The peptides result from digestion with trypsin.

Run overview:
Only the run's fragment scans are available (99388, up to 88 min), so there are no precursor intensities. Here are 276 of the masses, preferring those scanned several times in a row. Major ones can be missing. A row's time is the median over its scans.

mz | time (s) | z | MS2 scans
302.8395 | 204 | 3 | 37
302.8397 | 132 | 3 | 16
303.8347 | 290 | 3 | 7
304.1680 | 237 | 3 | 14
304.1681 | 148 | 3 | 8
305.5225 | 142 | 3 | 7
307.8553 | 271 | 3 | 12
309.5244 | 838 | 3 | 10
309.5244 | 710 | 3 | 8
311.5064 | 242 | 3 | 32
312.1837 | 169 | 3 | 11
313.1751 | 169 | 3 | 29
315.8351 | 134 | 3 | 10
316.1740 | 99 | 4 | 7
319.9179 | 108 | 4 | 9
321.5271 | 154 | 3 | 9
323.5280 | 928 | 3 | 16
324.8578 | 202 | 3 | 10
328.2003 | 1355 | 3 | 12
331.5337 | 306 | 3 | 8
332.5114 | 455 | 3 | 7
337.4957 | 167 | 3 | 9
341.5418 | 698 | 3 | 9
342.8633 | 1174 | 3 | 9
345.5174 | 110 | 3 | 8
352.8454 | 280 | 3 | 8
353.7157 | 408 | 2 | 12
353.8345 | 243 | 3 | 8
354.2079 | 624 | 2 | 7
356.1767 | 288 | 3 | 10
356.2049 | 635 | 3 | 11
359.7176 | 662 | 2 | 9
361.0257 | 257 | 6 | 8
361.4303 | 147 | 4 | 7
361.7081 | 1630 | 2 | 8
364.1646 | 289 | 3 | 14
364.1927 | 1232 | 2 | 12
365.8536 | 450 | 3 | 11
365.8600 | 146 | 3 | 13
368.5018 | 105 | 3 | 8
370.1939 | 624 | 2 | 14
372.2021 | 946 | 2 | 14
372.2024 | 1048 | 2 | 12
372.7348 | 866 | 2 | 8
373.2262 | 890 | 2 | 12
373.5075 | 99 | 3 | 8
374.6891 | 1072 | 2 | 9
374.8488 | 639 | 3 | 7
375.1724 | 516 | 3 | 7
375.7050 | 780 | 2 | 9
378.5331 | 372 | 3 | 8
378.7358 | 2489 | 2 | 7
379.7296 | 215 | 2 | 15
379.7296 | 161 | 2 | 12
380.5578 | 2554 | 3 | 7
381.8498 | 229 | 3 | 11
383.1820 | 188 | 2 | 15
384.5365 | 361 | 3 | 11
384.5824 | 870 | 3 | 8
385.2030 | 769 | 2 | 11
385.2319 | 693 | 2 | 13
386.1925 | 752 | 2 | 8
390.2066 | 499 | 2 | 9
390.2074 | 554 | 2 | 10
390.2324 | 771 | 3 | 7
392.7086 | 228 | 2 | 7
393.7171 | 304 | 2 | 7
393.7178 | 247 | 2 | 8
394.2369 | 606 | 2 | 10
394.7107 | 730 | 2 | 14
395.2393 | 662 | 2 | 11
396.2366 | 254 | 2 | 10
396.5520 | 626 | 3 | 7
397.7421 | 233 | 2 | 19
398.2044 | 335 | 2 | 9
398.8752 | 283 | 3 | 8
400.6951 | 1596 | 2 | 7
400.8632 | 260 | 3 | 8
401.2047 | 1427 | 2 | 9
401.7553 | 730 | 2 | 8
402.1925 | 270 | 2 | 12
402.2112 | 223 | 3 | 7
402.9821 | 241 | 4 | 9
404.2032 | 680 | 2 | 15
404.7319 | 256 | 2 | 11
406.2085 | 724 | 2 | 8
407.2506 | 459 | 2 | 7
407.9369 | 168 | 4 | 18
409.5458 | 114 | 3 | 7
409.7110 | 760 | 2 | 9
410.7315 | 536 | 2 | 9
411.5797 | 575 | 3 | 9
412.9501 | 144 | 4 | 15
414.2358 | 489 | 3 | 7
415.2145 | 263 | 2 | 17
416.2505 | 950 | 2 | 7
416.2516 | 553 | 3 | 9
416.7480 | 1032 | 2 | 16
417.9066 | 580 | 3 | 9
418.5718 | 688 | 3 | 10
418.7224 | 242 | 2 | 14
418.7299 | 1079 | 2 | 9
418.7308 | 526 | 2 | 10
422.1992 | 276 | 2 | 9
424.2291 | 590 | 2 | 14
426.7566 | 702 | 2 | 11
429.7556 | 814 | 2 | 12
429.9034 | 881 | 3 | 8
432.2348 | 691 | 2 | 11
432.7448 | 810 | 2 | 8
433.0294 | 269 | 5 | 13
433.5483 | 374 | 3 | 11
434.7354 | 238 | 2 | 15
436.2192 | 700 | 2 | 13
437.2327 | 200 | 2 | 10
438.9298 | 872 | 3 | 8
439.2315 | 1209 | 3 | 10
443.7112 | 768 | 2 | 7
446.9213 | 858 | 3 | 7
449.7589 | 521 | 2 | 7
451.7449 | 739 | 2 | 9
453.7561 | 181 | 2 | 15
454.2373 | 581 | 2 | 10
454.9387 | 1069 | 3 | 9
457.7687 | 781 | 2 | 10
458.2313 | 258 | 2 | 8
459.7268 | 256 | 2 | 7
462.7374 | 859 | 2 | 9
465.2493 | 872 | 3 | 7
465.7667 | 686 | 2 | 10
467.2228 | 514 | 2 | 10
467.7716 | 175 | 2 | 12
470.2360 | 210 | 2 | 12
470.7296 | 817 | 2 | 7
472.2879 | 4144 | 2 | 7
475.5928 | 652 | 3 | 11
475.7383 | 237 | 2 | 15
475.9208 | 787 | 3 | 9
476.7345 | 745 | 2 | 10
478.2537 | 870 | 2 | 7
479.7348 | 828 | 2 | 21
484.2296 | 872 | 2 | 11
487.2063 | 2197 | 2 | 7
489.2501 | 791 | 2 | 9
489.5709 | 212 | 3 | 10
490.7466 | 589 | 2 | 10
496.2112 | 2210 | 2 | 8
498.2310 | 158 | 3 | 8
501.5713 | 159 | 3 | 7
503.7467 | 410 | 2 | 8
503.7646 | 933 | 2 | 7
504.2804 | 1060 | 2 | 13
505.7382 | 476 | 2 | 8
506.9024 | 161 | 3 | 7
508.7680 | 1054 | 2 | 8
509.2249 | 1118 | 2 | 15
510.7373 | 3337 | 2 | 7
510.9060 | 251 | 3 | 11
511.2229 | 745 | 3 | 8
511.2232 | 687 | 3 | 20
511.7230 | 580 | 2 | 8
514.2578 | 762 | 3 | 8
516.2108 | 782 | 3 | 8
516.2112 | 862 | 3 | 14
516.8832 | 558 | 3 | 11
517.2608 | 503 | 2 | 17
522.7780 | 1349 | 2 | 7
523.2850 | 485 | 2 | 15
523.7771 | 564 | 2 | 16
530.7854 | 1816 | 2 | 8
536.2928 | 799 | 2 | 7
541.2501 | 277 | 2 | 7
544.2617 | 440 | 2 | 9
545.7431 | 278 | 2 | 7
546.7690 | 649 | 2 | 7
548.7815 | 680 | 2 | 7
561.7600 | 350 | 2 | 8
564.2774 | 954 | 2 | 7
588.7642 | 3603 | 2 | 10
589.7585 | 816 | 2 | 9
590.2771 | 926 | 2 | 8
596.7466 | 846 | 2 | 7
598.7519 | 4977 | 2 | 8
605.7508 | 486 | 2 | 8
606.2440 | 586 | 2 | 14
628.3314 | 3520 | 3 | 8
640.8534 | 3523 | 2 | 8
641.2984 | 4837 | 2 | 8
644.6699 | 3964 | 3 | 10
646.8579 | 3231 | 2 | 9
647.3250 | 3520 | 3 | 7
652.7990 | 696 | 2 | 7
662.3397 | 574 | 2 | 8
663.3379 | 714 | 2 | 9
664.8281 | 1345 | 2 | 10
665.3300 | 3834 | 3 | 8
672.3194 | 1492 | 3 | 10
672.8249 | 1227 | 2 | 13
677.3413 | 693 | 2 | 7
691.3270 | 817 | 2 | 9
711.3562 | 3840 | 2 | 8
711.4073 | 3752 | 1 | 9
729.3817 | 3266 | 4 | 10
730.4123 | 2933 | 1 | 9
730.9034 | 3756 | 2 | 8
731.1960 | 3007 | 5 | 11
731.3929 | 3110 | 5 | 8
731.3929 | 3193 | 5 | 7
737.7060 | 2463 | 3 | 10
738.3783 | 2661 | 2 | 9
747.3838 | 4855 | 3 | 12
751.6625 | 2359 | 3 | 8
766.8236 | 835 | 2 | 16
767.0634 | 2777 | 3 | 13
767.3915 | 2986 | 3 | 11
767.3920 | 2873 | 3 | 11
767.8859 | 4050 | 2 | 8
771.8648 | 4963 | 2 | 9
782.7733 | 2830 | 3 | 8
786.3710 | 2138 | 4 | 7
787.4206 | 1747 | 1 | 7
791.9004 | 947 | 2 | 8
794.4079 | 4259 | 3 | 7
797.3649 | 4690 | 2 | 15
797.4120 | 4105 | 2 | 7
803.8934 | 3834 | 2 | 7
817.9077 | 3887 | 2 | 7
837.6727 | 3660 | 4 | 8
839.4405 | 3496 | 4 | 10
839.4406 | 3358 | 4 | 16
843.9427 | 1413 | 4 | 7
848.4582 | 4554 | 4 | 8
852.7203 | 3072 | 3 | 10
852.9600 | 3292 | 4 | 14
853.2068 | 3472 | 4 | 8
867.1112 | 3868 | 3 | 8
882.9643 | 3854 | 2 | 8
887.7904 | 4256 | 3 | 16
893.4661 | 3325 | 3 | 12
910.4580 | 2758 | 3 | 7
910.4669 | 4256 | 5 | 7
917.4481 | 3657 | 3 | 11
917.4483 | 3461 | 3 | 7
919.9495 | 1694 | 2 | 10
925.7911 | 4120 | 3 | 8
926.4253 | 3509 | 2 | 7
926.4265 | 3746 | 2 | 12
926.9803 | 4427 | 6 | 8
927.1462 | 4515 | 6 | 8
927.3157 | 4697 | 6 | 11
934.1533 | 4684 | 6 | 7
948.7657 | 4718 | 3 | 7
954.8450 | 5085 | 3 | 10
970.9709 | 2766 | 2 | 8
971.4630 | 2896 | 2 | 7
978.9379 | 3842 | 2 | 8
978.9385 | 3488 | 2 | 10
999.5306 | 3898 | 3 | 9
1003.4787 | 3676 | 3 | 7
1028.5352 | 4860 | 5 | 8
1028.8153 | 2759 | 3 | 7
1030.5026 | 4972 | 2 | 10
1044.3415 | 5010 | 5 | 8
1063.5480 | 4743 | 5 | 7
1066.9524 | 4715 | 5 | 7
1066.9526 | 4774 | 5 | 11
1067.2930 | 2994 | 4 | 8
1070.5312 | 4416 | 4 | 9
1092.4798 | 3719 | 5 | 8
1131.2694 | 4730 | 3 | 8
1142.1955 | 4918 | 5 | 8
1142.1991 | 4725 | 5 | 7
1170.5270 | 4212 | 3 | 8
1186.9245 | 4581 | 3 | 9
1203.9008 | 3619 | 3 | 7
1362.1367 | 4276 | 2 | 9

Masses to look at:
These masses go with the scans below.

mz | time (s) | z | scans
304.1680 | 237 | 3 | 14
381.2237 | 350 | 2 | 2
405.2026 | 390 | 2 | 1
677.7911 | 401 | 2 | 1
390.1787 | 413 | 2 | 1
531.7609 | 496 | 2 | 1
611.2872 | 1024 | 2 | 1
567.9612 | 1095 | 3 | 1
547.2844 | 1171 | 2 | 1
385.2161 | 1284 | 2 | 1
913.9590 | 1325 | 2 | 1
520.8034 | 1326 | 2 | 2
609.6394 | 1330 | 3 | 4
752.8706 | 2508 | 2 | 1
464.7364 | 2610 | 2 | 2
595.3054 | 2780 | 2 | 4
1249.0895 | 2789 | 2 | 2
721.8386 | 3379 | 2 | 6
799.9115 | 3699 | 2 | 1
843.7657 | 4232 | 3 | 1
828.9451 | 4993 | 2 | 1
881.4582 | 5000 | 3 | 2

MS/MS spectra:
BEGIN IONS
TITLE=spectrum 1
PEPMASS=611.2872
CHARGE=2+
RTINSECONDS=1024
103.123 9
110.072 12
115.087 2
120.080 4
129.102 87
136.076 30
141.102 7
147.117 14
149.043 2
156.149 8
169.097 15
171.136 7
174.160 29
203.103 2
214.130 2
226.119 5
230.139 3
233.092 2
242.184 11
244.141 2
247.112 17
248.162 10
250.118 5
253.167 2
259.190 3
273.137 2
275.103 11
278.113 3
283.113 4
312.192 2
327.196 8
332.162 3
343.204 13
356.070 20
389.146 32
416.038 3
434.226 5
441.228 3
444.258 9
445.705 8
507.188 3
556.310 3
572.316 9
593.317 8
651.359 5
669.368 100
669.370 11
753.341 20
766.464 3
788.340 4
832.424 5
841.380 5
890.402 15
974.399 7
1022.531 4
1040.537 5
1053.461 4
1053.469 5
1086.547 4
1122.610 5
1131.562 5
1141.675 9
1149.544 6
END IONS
Top candidate: PAYHGFDGETK
Conf.: 0.90
Peak labels: 110.072: Imm-H, 120.080: Imm-F, 129.102: y1-H2O, 136.076: Imm-Y, 141.102: a2, 169.097: b2, 248.162: y2, 332.162: b3, 434.226: y4, 445.705: y8++, 753.341: y7, 788.340: b7, 890.402: y8, 974.399: b9, 1053.461: y9

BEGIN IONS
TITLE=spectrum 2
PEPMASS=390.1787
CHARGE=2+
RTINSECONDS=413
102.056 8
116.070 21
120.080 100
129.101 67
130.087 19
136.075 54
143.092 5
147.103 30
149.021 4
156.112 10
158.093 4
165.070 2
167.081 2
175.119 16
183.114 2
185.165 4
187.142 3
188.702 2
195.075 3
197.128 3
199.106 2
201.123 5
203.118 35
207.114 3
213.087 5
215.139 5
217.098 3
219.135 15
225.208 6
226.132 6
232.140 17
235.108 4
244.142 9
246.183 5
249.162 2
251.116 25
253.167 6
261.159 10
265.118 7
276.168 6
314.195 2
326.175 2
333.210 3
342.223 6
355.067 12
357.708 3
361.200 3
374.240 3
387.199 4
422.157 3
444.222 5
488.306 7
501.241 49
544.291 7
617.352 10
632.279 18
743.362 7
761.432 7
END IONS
Top candidate: FMGPDGR
Conf.: 0.95
Peak labels: 120.080: Imm-F, 158.093: y1-NH3, 175.119: y1, 232.140: y2, 444.222: y4, 501.241: y5, 632.279: y6

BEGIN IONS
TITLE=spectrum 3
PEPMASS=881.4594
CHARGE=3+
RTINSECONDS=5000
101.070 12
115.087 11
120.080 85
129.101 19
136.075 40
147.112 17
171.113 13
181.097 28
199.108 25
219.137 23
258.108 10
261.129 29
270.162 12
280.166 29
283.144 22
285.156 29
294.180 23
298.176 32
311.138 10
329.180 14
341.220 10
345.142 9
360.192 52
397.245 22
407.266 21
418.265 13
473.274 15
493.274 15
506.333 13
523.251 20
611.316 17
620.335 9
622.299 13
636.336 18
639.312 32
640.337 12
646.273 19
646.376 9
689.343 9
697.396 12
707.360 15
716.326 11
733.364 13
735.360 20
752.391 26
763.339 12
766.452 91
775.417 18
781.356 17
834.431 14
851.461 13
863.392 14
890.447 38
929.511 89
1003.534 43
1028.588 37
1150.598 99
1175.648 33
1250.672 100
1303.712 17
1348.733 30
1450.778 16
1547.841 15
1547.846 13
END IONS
Top candidate: FYTNLIVGSQESGAFVYPYVIFK
Conf.: 0.99
Peak labels: 101.070: Imm-Q, 120.080: Imm-F, 129.101: y1-H2O, 136.075: Imm-Y, 147.112: y1, 283.144: a2, 294.180: y2, 311.138: b2, 329.180: TNL internal, 341.220: NLI internal, 345.142: SQE internal, 360.192: VYP internal, 407.266: y3, 473.274: PYVI internal, 506.333: y4, 523.251: VYPY internal, 611.316: a5, 639.312: b5, 752.391: b6, 766.452: y6, 834.431: b7-NH3, 851.461: b7, 929.511: y7, 1028.588: y8, 1175.648: y9, 1303.712: y11

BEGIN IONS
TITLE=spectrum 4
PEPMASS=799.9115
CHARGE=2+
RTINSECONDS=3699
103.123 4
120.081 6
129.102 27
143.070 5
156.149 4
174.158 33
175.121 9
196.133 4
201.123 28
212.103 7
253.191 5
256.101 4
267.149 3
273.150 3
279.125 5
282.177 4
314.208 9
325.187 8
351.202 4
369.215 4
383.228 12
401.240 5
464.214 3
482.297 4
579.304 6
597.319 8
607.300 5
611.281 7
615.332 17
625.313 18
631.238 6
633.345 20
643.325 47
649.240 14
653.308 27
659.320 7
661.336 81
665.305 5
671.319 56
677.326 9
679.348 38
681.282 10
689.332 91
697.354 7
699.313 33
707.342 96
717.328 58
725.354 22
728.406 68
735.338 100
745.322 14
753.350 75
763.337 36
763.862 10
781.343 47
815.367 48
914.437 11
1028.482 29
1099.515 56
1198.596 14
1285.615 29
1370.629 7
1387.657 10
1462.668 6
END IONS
Top candidate: SILSVANVGFFSSDR
Conf.: 0.99
Peak labels: 120.081: Imm-F, 175.121: y1, 201.123: b2, 314.208: b3, 383.228: b4-H2O, 401.240: b4, 464.214: y4, 482.297: b5-H2O, 611.281: y5, 643.325: y12++, 815.367: y7, 914.437: y8, 1028.482: y9, 1099.515: y10, 1198.596: y11, 1285.615: y12

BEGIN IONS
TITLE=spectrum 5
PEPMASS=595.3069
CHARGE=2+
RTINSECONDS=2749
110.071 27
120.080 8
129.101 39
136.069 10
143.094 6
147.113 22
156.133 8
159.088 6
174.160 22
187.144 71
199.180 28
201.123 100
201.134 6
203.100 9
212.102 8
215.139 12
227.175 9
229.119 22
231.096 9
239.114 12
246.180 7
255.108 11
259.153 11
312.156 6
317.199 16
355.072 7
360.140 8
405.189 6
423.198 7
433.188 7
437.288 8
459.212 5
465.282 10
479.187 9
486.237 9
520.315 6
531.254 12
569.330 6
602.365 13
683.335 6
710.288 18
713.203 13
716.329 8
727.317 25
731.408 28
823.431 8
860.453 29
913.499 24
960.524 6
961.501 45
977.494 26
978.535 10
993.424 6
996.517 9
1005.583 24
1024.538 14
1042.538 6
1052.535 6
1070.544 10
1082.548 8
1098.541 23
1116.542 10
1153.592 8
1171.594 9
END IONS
Top candidate: DLTEEVWAVK
Conf.: 0.99
Peak labels: 129.101: y1-H2O, 147.113: y1, 201.123: a2, 229.119: b2, 246.180: y2, 312.156: b3-H2O, 360.140: TEE internal, 459.212: b4, 486.237: EVWA internal, 602.365: y5, 731.408: y6, 860.453: y7, 961.501: y8

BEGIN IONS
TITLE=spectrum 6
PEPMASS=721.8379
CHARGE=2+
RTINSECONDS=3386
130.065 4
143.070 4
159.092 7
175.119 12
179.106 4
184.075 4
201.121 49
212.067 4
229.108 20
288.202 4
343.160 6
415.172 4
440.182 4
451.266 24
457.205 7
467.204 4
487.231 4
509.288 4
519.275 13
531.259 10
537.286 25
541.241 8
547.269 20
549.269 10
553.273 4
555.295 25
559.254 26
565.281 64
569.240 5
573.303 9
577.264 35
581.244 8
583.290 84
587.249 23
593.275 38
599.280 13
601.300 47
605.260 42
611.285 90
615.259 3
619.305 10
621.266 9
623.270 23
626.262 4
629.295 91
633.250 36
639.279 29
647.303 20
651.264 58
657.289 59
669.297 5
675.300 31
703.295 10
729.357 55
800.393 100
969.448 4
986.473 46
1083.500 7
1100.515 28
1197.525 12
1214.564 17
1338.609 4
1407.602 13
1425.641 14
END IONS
Top candidate: DLNNWAYDYLR
Conf.: 0.99
Peak labels: 159.092: Imm-W, 175.119: y1, 201.121: a2, 288.202: y2, 343.160: b3, 415.172: NNW internal, 440.182: b4-NH3, 451.266: y3, 457.205: b4, 549.269: y4-NH3, 626.262: b5-NH3, 729.357: y5, 800.393: y6, 969.448: y7-NH3, 986.473: y7, 1100.515: y8, 1197.525: y9-NH3, 1214.564: y9

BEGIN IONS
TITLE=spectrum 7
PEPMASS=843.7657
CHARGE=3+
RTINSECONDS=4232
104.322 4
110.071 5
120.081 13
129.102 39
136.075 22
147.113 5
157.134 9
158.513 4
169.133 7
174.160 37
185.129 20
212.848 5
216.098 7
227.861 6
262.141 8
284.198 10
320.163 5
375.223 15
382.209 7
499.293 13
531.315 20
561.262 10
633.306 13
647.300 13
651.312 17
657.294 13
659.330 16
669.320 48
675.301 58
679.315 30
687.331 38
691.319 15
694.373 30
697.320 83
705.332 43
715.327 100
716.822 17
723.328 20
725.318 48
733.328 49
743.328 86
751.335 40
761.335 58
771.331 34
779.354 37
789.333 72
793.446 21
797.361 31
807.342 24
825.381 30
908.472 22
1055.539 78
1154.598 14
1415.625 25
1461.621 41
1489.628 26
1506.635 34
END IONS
Top candidate: LAVTNPVSNYTTNVFDVYGVIDK
Conf.: 0.99
Peak labels: 120.081: Imm-F, 129.102: y1-H2O, 136.075: Imm-Y, 147.113: y1, 157.134: a2, 185.129: b2, 262.141: y2, 284.198: b3, 375.223: y3, 499.293: b5, 531.315: y5, 694.373: y6, 793.446: y7, 908.472: y8, 1055.539: y9, 1154.598: y10

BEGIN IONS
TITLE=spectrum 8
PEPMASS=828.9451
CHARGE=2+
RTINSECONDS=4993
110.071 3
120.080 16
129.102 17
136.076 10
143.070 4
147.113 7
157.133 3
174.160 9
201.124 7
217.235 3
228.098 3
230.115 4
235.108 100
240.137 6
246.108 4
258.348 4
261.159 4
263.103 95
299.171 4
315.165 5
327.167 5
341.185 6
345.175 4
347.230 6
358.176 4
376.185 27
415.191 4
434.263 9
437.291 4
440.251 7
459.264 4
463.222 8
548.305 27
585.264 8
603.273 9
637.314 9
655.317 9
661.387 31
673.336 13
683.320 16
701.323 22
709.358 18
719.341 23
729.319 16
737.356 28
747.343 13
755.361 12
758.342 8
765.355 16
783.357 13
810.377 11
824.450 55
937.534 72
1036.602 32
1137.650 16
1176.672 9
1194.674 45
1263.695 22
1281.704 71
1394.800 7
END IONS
Top candidate: DFLSGTVLYLNSLSK
Conf.: 0.99
Peak labels: 120.080: Imm-F, 129.102: y1-H2O, 136.076: Imm-Y, 147.113: y1, 201.124: LS internal, 228.098: SGT-H2O internal, 235.108: a2, 246.108: SGT internal, 261.159: FL internal, 263.103: b2, 315.165: LNS internal, 345.175: SGTV internal, 347.230: y3, 358.176: b3-H2O, 376.185: b3, 434.263: y4, 463.222: b4, 548.305: y5, 603.273: b6-H2O, 661.387: y6, 824.450: y7, 937.534: y8, 1036.602: y9, 1137.650: y10, 1176.672: y11-H2O, 1194.674: y11, 1263.695: y12-H2O, 1281.704: y12, 1394.800: y13

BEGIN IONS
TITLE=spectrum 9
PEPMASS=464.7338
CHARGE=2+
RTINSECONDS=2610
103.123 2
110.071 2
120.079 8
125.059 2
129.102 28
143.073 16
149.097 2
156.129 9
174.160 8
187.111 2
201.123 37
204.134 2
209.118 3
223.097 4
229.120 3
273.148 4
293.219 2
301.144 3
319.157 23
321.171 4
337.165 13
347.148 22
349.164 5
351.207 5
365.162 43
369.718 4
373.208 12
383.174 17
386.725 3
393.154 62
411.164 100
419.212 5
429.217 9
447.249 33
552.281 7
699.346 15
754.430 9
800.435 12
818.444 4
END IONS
Top candidate: DIFSNFGK isolated at M+1
Conf.: 0.55
Peak labels: 120.079: Imm-F, 129.102: y1-H2O, 187.111: y2-NH3, 201.123: a2, 204.134: y2, 229.120: b2, 351.207: y3, 552.281: y5, 699.346: y6

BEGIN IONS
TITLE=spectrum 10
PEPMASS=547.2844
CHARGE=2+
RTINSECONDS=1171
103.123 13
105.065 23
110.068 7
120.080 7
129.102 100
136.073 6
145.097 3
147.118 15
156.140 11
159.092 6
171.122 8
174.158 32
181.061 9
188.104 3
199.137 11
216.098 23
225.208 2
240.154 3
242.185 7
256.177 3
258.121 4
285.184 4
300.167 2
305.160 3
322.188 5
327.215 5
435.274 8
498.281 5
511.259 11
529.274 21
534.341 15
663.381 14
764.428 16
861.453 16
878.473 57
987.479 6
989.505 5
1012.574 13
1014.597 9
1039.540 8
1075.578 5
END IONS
Top candidate: SQNTEVIFR
Conf.: 0.99
Peak labels: 120.080: Imm-F, 188.104: a2, 216.098: b2, 305.160: y2-NH3, 322.188: y2, 435.274: y3, 534.341: y4, 663.381: y5, 764.428: y6, 861.453: y7-NH3, 878.473: y7, 989.505: y8-NH3

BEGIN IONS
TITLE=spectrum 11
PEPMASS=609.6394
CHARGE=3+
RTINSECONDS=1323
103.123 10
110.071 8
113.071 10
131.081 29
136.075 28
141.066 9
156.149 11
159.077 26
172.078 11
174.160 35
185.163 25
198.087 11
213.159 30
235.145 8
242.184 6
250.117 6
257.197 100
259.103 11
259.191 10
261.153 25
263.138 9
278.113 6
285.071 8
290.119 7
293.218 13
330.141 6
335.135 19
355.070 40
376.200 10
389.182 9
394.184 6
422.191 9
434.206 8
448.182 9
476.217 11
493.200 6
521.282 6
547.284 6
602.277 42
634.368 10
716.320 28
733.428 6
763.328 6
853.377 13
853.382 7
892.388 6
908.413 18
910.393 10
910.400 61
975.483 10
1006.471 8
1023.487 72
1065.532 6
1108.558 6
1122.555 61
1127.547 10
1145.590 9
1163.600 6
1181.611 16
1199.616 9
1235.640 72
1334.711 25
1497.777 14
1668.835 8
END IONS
Top candidate: ASGNYVIVIGHNPEDNK
Conf.: 0.99
Peak labels: 110.071: Imm-H, 131.081: y2++, 136.075: Imm-Y, 141.066: b2-H2O, 159.077: b2, 185.163: VI-CO internal, 198.087: b3-H2O, 213.159: VI internal, 235.145: YV-CO internal, 250.117: NY-CO internal, 259.103: SGN internal, 261.153: y2, 263.138: YV internal, 278.113: NY internal, 330.141: b4, 335.135: GNY internal, 434.206: GNYV internal, 493.200: b5, 602.277: y5, 716.320: y6, 853.382: y7, 892.388: y8-H2O, 910.400: y8, 1006.471: y9-NH3, 1023.487: y9, 1122.555: y10, 1235.640: y11, 1334.711: y12, 1497.777: y13, 1668.835: y15

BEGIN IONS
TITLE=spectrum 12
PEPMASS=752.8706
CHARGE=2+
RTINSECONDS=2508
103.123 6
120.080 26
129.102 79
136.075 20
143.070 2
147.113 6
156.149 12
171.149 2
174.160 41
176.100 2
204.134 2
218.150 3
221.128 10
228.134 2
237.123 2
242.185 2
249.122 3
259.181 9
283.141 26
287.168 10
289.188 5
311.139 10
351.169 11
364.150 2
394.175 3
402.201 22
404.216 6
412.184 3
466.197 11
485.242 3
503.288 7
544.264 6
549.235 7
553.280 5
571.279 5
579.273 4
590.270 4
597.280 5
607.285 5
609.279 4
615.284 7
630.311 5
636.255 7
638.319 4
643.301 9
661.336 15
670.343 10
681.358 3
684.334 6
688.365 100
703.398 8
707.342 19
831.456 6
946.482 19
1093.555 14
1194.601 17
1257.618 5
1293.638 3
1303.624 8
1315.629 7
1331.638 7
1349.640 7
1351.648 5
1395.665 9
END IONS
Top candidate: FYTFDQTVVDAAK
Conf.: 0.99
Peak labels: 120.080: Imm-F, 129.102: y1-H2O, 136.075: Imm-Y, 147.113: y1, 218.150: y2, 283.141: a2, 289.188: y3, 311.139: b2, 364.150: TFD internal, 394.175: b3-H2O, 404.216: y4, 412.184: b3, 703.398: y7, 831.456: y8, 946.482: y9, 1093.555: y10, 1194.601: y11

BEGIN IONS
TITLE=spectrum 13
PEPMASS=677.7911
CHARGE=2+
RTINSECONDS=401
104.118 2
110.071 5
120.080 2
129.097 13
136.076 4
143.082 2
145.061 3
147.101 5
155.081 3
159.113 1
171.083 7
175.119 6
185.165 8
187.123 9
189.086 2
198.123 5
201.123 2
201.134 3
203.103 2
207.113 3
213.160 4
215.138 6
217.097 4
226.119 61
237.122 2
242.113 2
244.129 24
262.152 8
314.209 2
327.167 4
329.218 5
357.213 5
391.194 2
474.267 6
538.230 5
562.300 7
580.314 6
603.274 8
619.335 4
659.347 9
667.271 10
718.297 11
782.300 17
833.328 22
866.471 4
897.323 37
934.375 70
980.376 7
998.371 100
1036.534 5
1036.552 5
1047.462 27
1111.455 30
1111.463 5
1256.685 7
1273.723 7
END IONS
Top candidate: GSVITDDEM[Oxidation]ESR
Conf.: 0.99
Peak labels: 145.061: b2, 175.119: y1, 185.165: VI-CO internal, 213.160: VI internal, 215.138: IT internal, 226.119: b3-H2O, 244.129: b3, 262.152: y2, 314.209: VIT internal, 329.218: a4, 357.213: b4, 391.194: y3, 538.230: y4, 603.274: y5-CH4SO, 667.271: y5, 718.297: y6-CH4SO, 782.300: y6, 833.328: y7-CH4SO, 897.323: y7, 934.375: y8-CH4SO, 998.371: y8, 1047.462: y9-CH4SO, 1111.455: y9

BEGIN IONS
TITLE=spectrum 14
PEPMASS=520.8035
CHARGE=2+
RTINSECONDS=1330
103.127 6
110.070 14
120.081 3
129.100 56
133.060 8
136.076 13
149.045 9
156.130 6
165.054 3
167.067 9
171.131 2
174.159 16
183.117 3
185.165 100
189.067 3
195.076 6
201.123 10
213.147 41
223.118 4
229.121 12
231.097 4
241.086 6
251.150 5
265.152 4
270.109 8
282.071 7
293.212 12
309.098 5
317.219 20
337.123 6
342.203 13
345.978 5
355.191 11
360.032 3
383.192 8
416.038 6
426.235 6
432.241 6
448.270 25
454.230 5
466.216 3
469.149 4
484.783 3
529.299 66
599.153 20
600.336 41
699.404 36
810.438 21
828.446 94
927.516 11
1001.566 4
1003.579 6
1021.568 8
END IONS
Top candidate: LVEVAPDGIK
Conf.: 0.99
Peak labels: 185.165: a2, 265.152: y5++, 270.109: PDG internal, 317.219: y3, 342.203: b3, 383.192: VAPD internal, 432.241: y4, 529.299: y5, 600.336: y6, 699.404: y7, 810.438: y8-H2O, 828.446: y8, 927.516: y9

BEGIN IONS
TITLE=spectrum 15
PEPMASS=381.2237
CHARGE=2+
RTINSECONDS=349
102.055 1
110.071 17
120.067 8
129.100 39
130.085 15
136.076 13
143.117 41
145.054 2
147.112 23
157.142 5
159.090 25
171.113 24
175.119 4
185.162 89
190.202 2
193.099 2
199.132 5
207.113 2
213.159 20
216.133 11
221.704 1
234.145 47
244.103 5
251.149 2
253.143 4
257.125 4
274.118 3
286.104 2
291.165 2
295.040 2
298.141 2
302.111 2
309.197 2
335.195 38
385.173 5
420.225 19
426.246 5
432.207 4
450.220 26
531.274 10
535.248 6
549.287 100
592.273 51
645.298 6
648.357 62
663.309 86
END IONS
Top candidate: IVVDTSK
Conf.: 0.99
Peak labels: 130.085: y1-NH3, 147.112: y1, 185.162: a2, 213.159: b2, 216.133: y2-H2O, 234.145: y2, 335.195: y3, 432.207: y4-H2O, 450.220: y4, 531.274: y5-H2O, 549.287: y5, 648.357: y6

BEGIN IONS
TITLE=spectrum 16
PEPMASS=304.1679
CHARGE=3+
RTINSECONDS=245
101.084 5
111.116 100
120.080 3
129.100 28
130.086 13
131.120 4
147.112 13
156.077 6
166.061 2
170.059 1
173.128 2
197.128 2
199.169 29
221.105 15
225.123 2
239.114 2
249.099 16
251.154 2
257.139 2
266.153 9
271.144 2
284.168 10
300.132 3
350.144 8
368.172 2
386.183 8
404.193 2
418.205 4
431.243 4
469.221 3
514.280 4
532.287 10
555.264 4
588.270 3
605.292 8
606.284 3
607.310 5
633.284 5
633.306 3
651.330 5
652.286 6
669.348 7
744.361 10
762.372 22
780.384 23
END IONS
Top candidate: LQHTFHK
Conf.: 0.99
Peak labels: 120.080: Imm-F, 130.086: y1-NH3, 147.112: y1, 225.123: b2-NH3, 284.168: y2, 368.172: HTF-H2O internal, 386.183: HTF internal, 431.243: y3, 514.280: y4-H2O, 532.287: y4, 651.330: y5-H2O, 669.348: y5, 780.384: y6-NH3

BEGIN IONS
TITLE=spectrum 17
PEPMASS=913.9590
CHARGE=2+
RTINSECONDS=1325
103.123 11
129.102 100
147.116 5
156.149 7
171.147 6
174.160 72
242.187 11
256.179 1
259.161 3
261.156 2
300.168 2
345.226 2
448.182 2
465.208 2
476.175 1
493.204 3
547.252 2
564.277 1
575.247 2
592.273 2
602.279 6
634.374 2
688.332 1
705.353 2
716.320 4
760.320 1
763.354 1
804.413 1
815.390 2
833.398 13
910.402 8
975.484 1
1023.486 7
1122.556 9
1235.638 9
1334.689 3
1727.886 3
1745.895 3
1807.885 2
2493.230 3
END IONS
Same neutral mass as scan 11, in a different charge state and at about the same time. Recurring here: scan 11's b5, y2, y5, y6, y8, y9, y10 and y11.
Top candidate: ASGNYVIVIGHNPEDNK
Conf.: 0.99
Peak labels: 129.102: y1-H2O, 261.156: y2, 465.208: a5, 476.175: b5-NH3, 493.204: b5, 564.277: a6, 575.247: b6-NH3, 592.273: b6, 602.279: y5, 688.332: b7-NH3, 705.353: b7, 716.320: y6, 910.402: y8, 1023.486: y9, 1122.556: y10, 1235.638: y11

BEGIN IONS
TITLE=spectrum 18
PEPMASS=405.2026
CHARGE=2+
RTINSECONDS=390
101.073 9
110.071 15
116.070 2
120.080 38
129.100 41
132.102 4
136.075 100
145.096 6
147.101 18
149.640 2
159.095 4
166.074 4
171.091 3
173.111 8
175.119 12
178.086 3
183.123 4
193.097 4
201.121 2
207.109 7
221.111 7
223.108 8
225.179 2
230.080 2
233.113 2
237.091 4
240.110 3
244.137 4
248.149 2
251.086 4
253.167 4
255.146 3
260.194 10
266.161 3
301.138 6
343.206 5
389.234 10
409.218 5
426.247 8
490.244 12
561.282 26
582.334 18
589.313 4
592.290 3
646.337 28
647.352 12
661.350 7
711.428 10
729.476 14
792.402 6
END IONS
Top candidate: YGVM[Oxidation]APR
Conf.: 0.99
Peak labels: 136.075: Imm-Y, 175.119: y1, 193.097: a2, 255.146: y2-NH3, 343.206: y3, 426.247: y4-CH4SO, 490.244: y4, 582.334: y6-CH4SO, 589.313: y5, 646.337: y6

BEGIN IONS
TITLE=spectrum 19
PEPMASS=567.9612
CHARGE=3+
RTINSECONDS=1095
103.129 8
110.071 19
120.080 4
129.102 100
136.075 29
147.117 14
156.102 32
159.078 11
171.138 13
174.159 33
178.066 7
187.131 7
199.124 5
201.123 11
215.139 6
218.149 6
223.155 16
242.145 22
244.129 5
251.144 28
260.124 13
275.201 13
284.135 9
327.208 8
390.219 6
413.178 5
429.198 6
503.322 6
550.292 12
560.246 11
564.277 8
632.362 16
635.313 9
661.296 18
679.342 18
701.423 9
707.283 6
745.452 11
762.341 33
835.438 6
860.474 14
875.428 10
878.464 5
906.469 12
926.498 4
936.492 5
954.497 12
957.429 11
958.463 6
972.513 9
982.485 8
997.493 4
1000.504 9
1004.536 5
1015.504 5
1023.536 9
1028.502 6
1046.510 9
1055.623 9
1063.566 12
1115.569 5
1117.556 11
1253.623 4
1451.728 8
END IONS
Top candidate: HLPTTEYDIEIDKK
Conf.: 0.99
Peak labels: 110.071: Imm-H, 129.102: y1-H2O, 136.075: Imm-Y, 223.155: a2, 429.198: PTTE internal, 503.322: y4, 550.292: b5, 632.362: y5, 679.342: b6, 745.452: y6, 860.474: y7, 957.429: b8, 1023.536: y8, 1253.623: y10, 1451.728: y12

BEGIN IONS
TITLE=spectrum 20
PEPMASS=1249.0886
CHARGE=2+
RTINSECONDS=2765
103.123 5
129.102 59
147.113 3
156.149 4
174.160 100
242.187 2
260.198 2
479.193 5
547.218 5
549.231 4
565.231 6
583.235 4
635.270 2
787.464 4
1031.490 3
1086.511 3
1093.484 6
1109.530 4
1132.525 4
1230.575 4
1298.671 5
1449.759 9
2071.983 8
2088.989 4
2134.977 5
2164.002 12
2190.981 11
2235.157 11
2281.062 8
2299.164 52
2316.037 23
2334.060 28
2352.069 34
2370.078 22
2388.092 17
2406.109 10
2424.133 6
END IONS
Top candidate: unknown

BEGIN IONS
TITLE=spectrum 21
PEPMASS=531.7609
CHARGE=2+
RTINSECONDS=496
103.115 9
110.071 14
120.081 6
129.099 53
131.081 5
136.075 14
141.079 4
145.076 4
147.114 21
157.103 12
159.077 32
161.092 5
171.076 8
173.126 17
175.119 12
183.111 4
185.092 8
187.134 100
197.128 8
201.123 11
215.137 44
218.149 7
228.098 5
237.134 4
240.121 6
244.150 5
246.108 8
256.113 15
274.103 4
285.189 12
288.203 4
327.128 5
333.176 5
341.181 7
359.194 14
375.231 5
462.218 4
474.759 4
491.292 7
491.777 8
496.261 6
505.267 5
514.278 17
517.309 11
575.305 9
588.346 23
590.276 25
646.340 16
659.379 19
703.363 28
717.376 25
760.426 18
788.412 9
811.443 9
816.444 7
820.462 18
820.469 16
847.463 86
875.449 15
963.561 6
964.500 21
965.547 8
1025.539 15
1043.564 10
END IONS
Top candidate: DASAAALEDAK isolated at M+1
Conf.: 0.99
Peak labels: 147.114: y1, 159.077: a2, 201.123: y2-NH3, 218.149: y2, 246.108: a3, 274.103: b3, 327.128: b4-H2O, 333.176: y3, 359.194: y7++, 462.218: y4, 575.305: y5, 646.340: y6, 717.376: y7, 788.412: y8, 875.449: y9

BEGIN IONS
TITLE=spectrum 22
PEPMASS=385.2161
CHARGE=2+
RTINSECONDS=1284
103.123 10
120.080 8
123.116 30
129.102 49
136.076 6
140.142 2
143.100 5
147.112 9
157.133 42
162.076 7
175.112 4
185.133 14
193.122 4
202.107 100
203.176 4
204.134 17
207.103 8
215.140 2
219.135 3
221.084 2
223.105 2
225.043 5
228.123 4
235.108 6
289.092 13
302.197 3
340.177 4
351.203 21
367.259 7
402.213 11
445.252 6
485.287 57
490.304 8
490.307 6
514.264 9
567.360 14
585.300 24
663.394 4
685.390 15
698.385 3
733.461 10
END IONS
Top candidate: ALAYFGK
Conf.: 0.99
Peak labels: 120.080: Imm-F, 129.102: y1-H2O, 136.076: Imm-Y, 147.112: y1, 157.133: a2, 204.134: y2, 351.203: y3, 514.264: y4, 585.300: y5, 698.385: y6

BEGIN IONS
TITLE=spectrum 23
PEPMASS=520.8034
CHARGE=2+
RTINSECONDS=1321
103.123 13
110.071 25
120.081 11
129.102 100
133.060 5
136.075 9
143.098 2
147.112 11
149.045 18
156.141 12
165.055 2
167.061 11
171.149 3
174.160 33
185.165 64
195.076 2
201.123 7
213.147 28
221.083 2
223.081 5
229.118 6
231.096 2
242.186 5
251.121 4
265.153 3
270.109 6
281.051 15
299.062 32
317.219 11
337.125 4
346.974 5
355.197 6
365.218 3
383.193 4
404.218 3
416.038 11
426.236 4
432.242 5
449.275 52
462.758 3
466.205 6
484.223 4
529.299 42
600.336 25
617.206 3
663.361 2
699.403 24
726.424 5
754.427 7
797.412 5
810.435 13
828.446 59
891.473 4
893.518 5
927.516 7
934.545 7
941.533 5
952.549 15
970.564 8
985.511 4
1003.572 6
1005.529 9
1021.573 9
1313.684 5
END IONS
The same precursor as scan 14 and at about the same time. Recurring here: that scan's y3, y4, y5, y5++, y6, y7, y8 and y9.
Top candidate: LVEVAPDGIK
Conf.: 0.99
Peak labels: 129.102: y1-H2O, 147.112: y1, 185.165: a2, 242.186: y2-H2O, 265.153: y5++, 270.109: PDG internal, 317.219: y3, 383.193: VAPD internal, 432.242: y4, 529.299: y5, 600.336: y6, 699.403: y7, 810.435: y8-H2O, 828.446: y8, 927.516: y9

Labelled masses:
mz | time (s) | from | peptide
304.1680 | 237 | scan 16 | LQHTFHK
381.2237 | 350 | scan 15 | IVVDTSK
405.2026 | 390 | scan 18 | YGVM[Oxidation]APR
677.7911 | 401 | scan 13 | GSVITDDEM[Oxidation]ESR
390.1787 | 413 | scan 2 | FMGPDGR
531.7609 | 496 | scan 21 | DASAAALEDAK isolated at M+1
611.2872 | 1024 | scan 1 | PAYHGFDGETK
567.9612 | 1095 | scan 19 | HLPTTEYDIEIDKK
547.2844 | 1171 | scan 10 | SQNTEVIFR
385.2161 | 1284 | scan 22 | ALAYFGK
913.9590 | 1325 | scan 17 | ASGNYVIVIGHNPEDNK
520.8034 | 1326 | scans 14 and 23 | LVEVAPDGIK
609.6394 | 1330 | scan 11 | ASGNYVIVIGHNPEDNK
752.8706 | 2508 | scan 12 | FYTFDQTVVDAAK
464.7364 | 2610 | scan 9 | DIFSNFGK isolated at M+1 (uncertain)
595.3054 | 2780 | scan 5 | DLTEEVWAVK
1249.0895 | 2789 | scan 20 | no label
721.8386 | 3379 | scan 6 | DLNNWAYDYLR
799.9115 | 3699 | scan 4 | SILSVANVGFFSSDR
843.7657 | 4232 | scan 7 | LAVTNPVSNYTTNVFDVYGVIDK
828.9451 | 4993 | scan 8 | DFLSGTVLYLNSLSK
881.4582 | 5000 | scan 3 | FYTNLIVGSQESGAFVYPYVIFK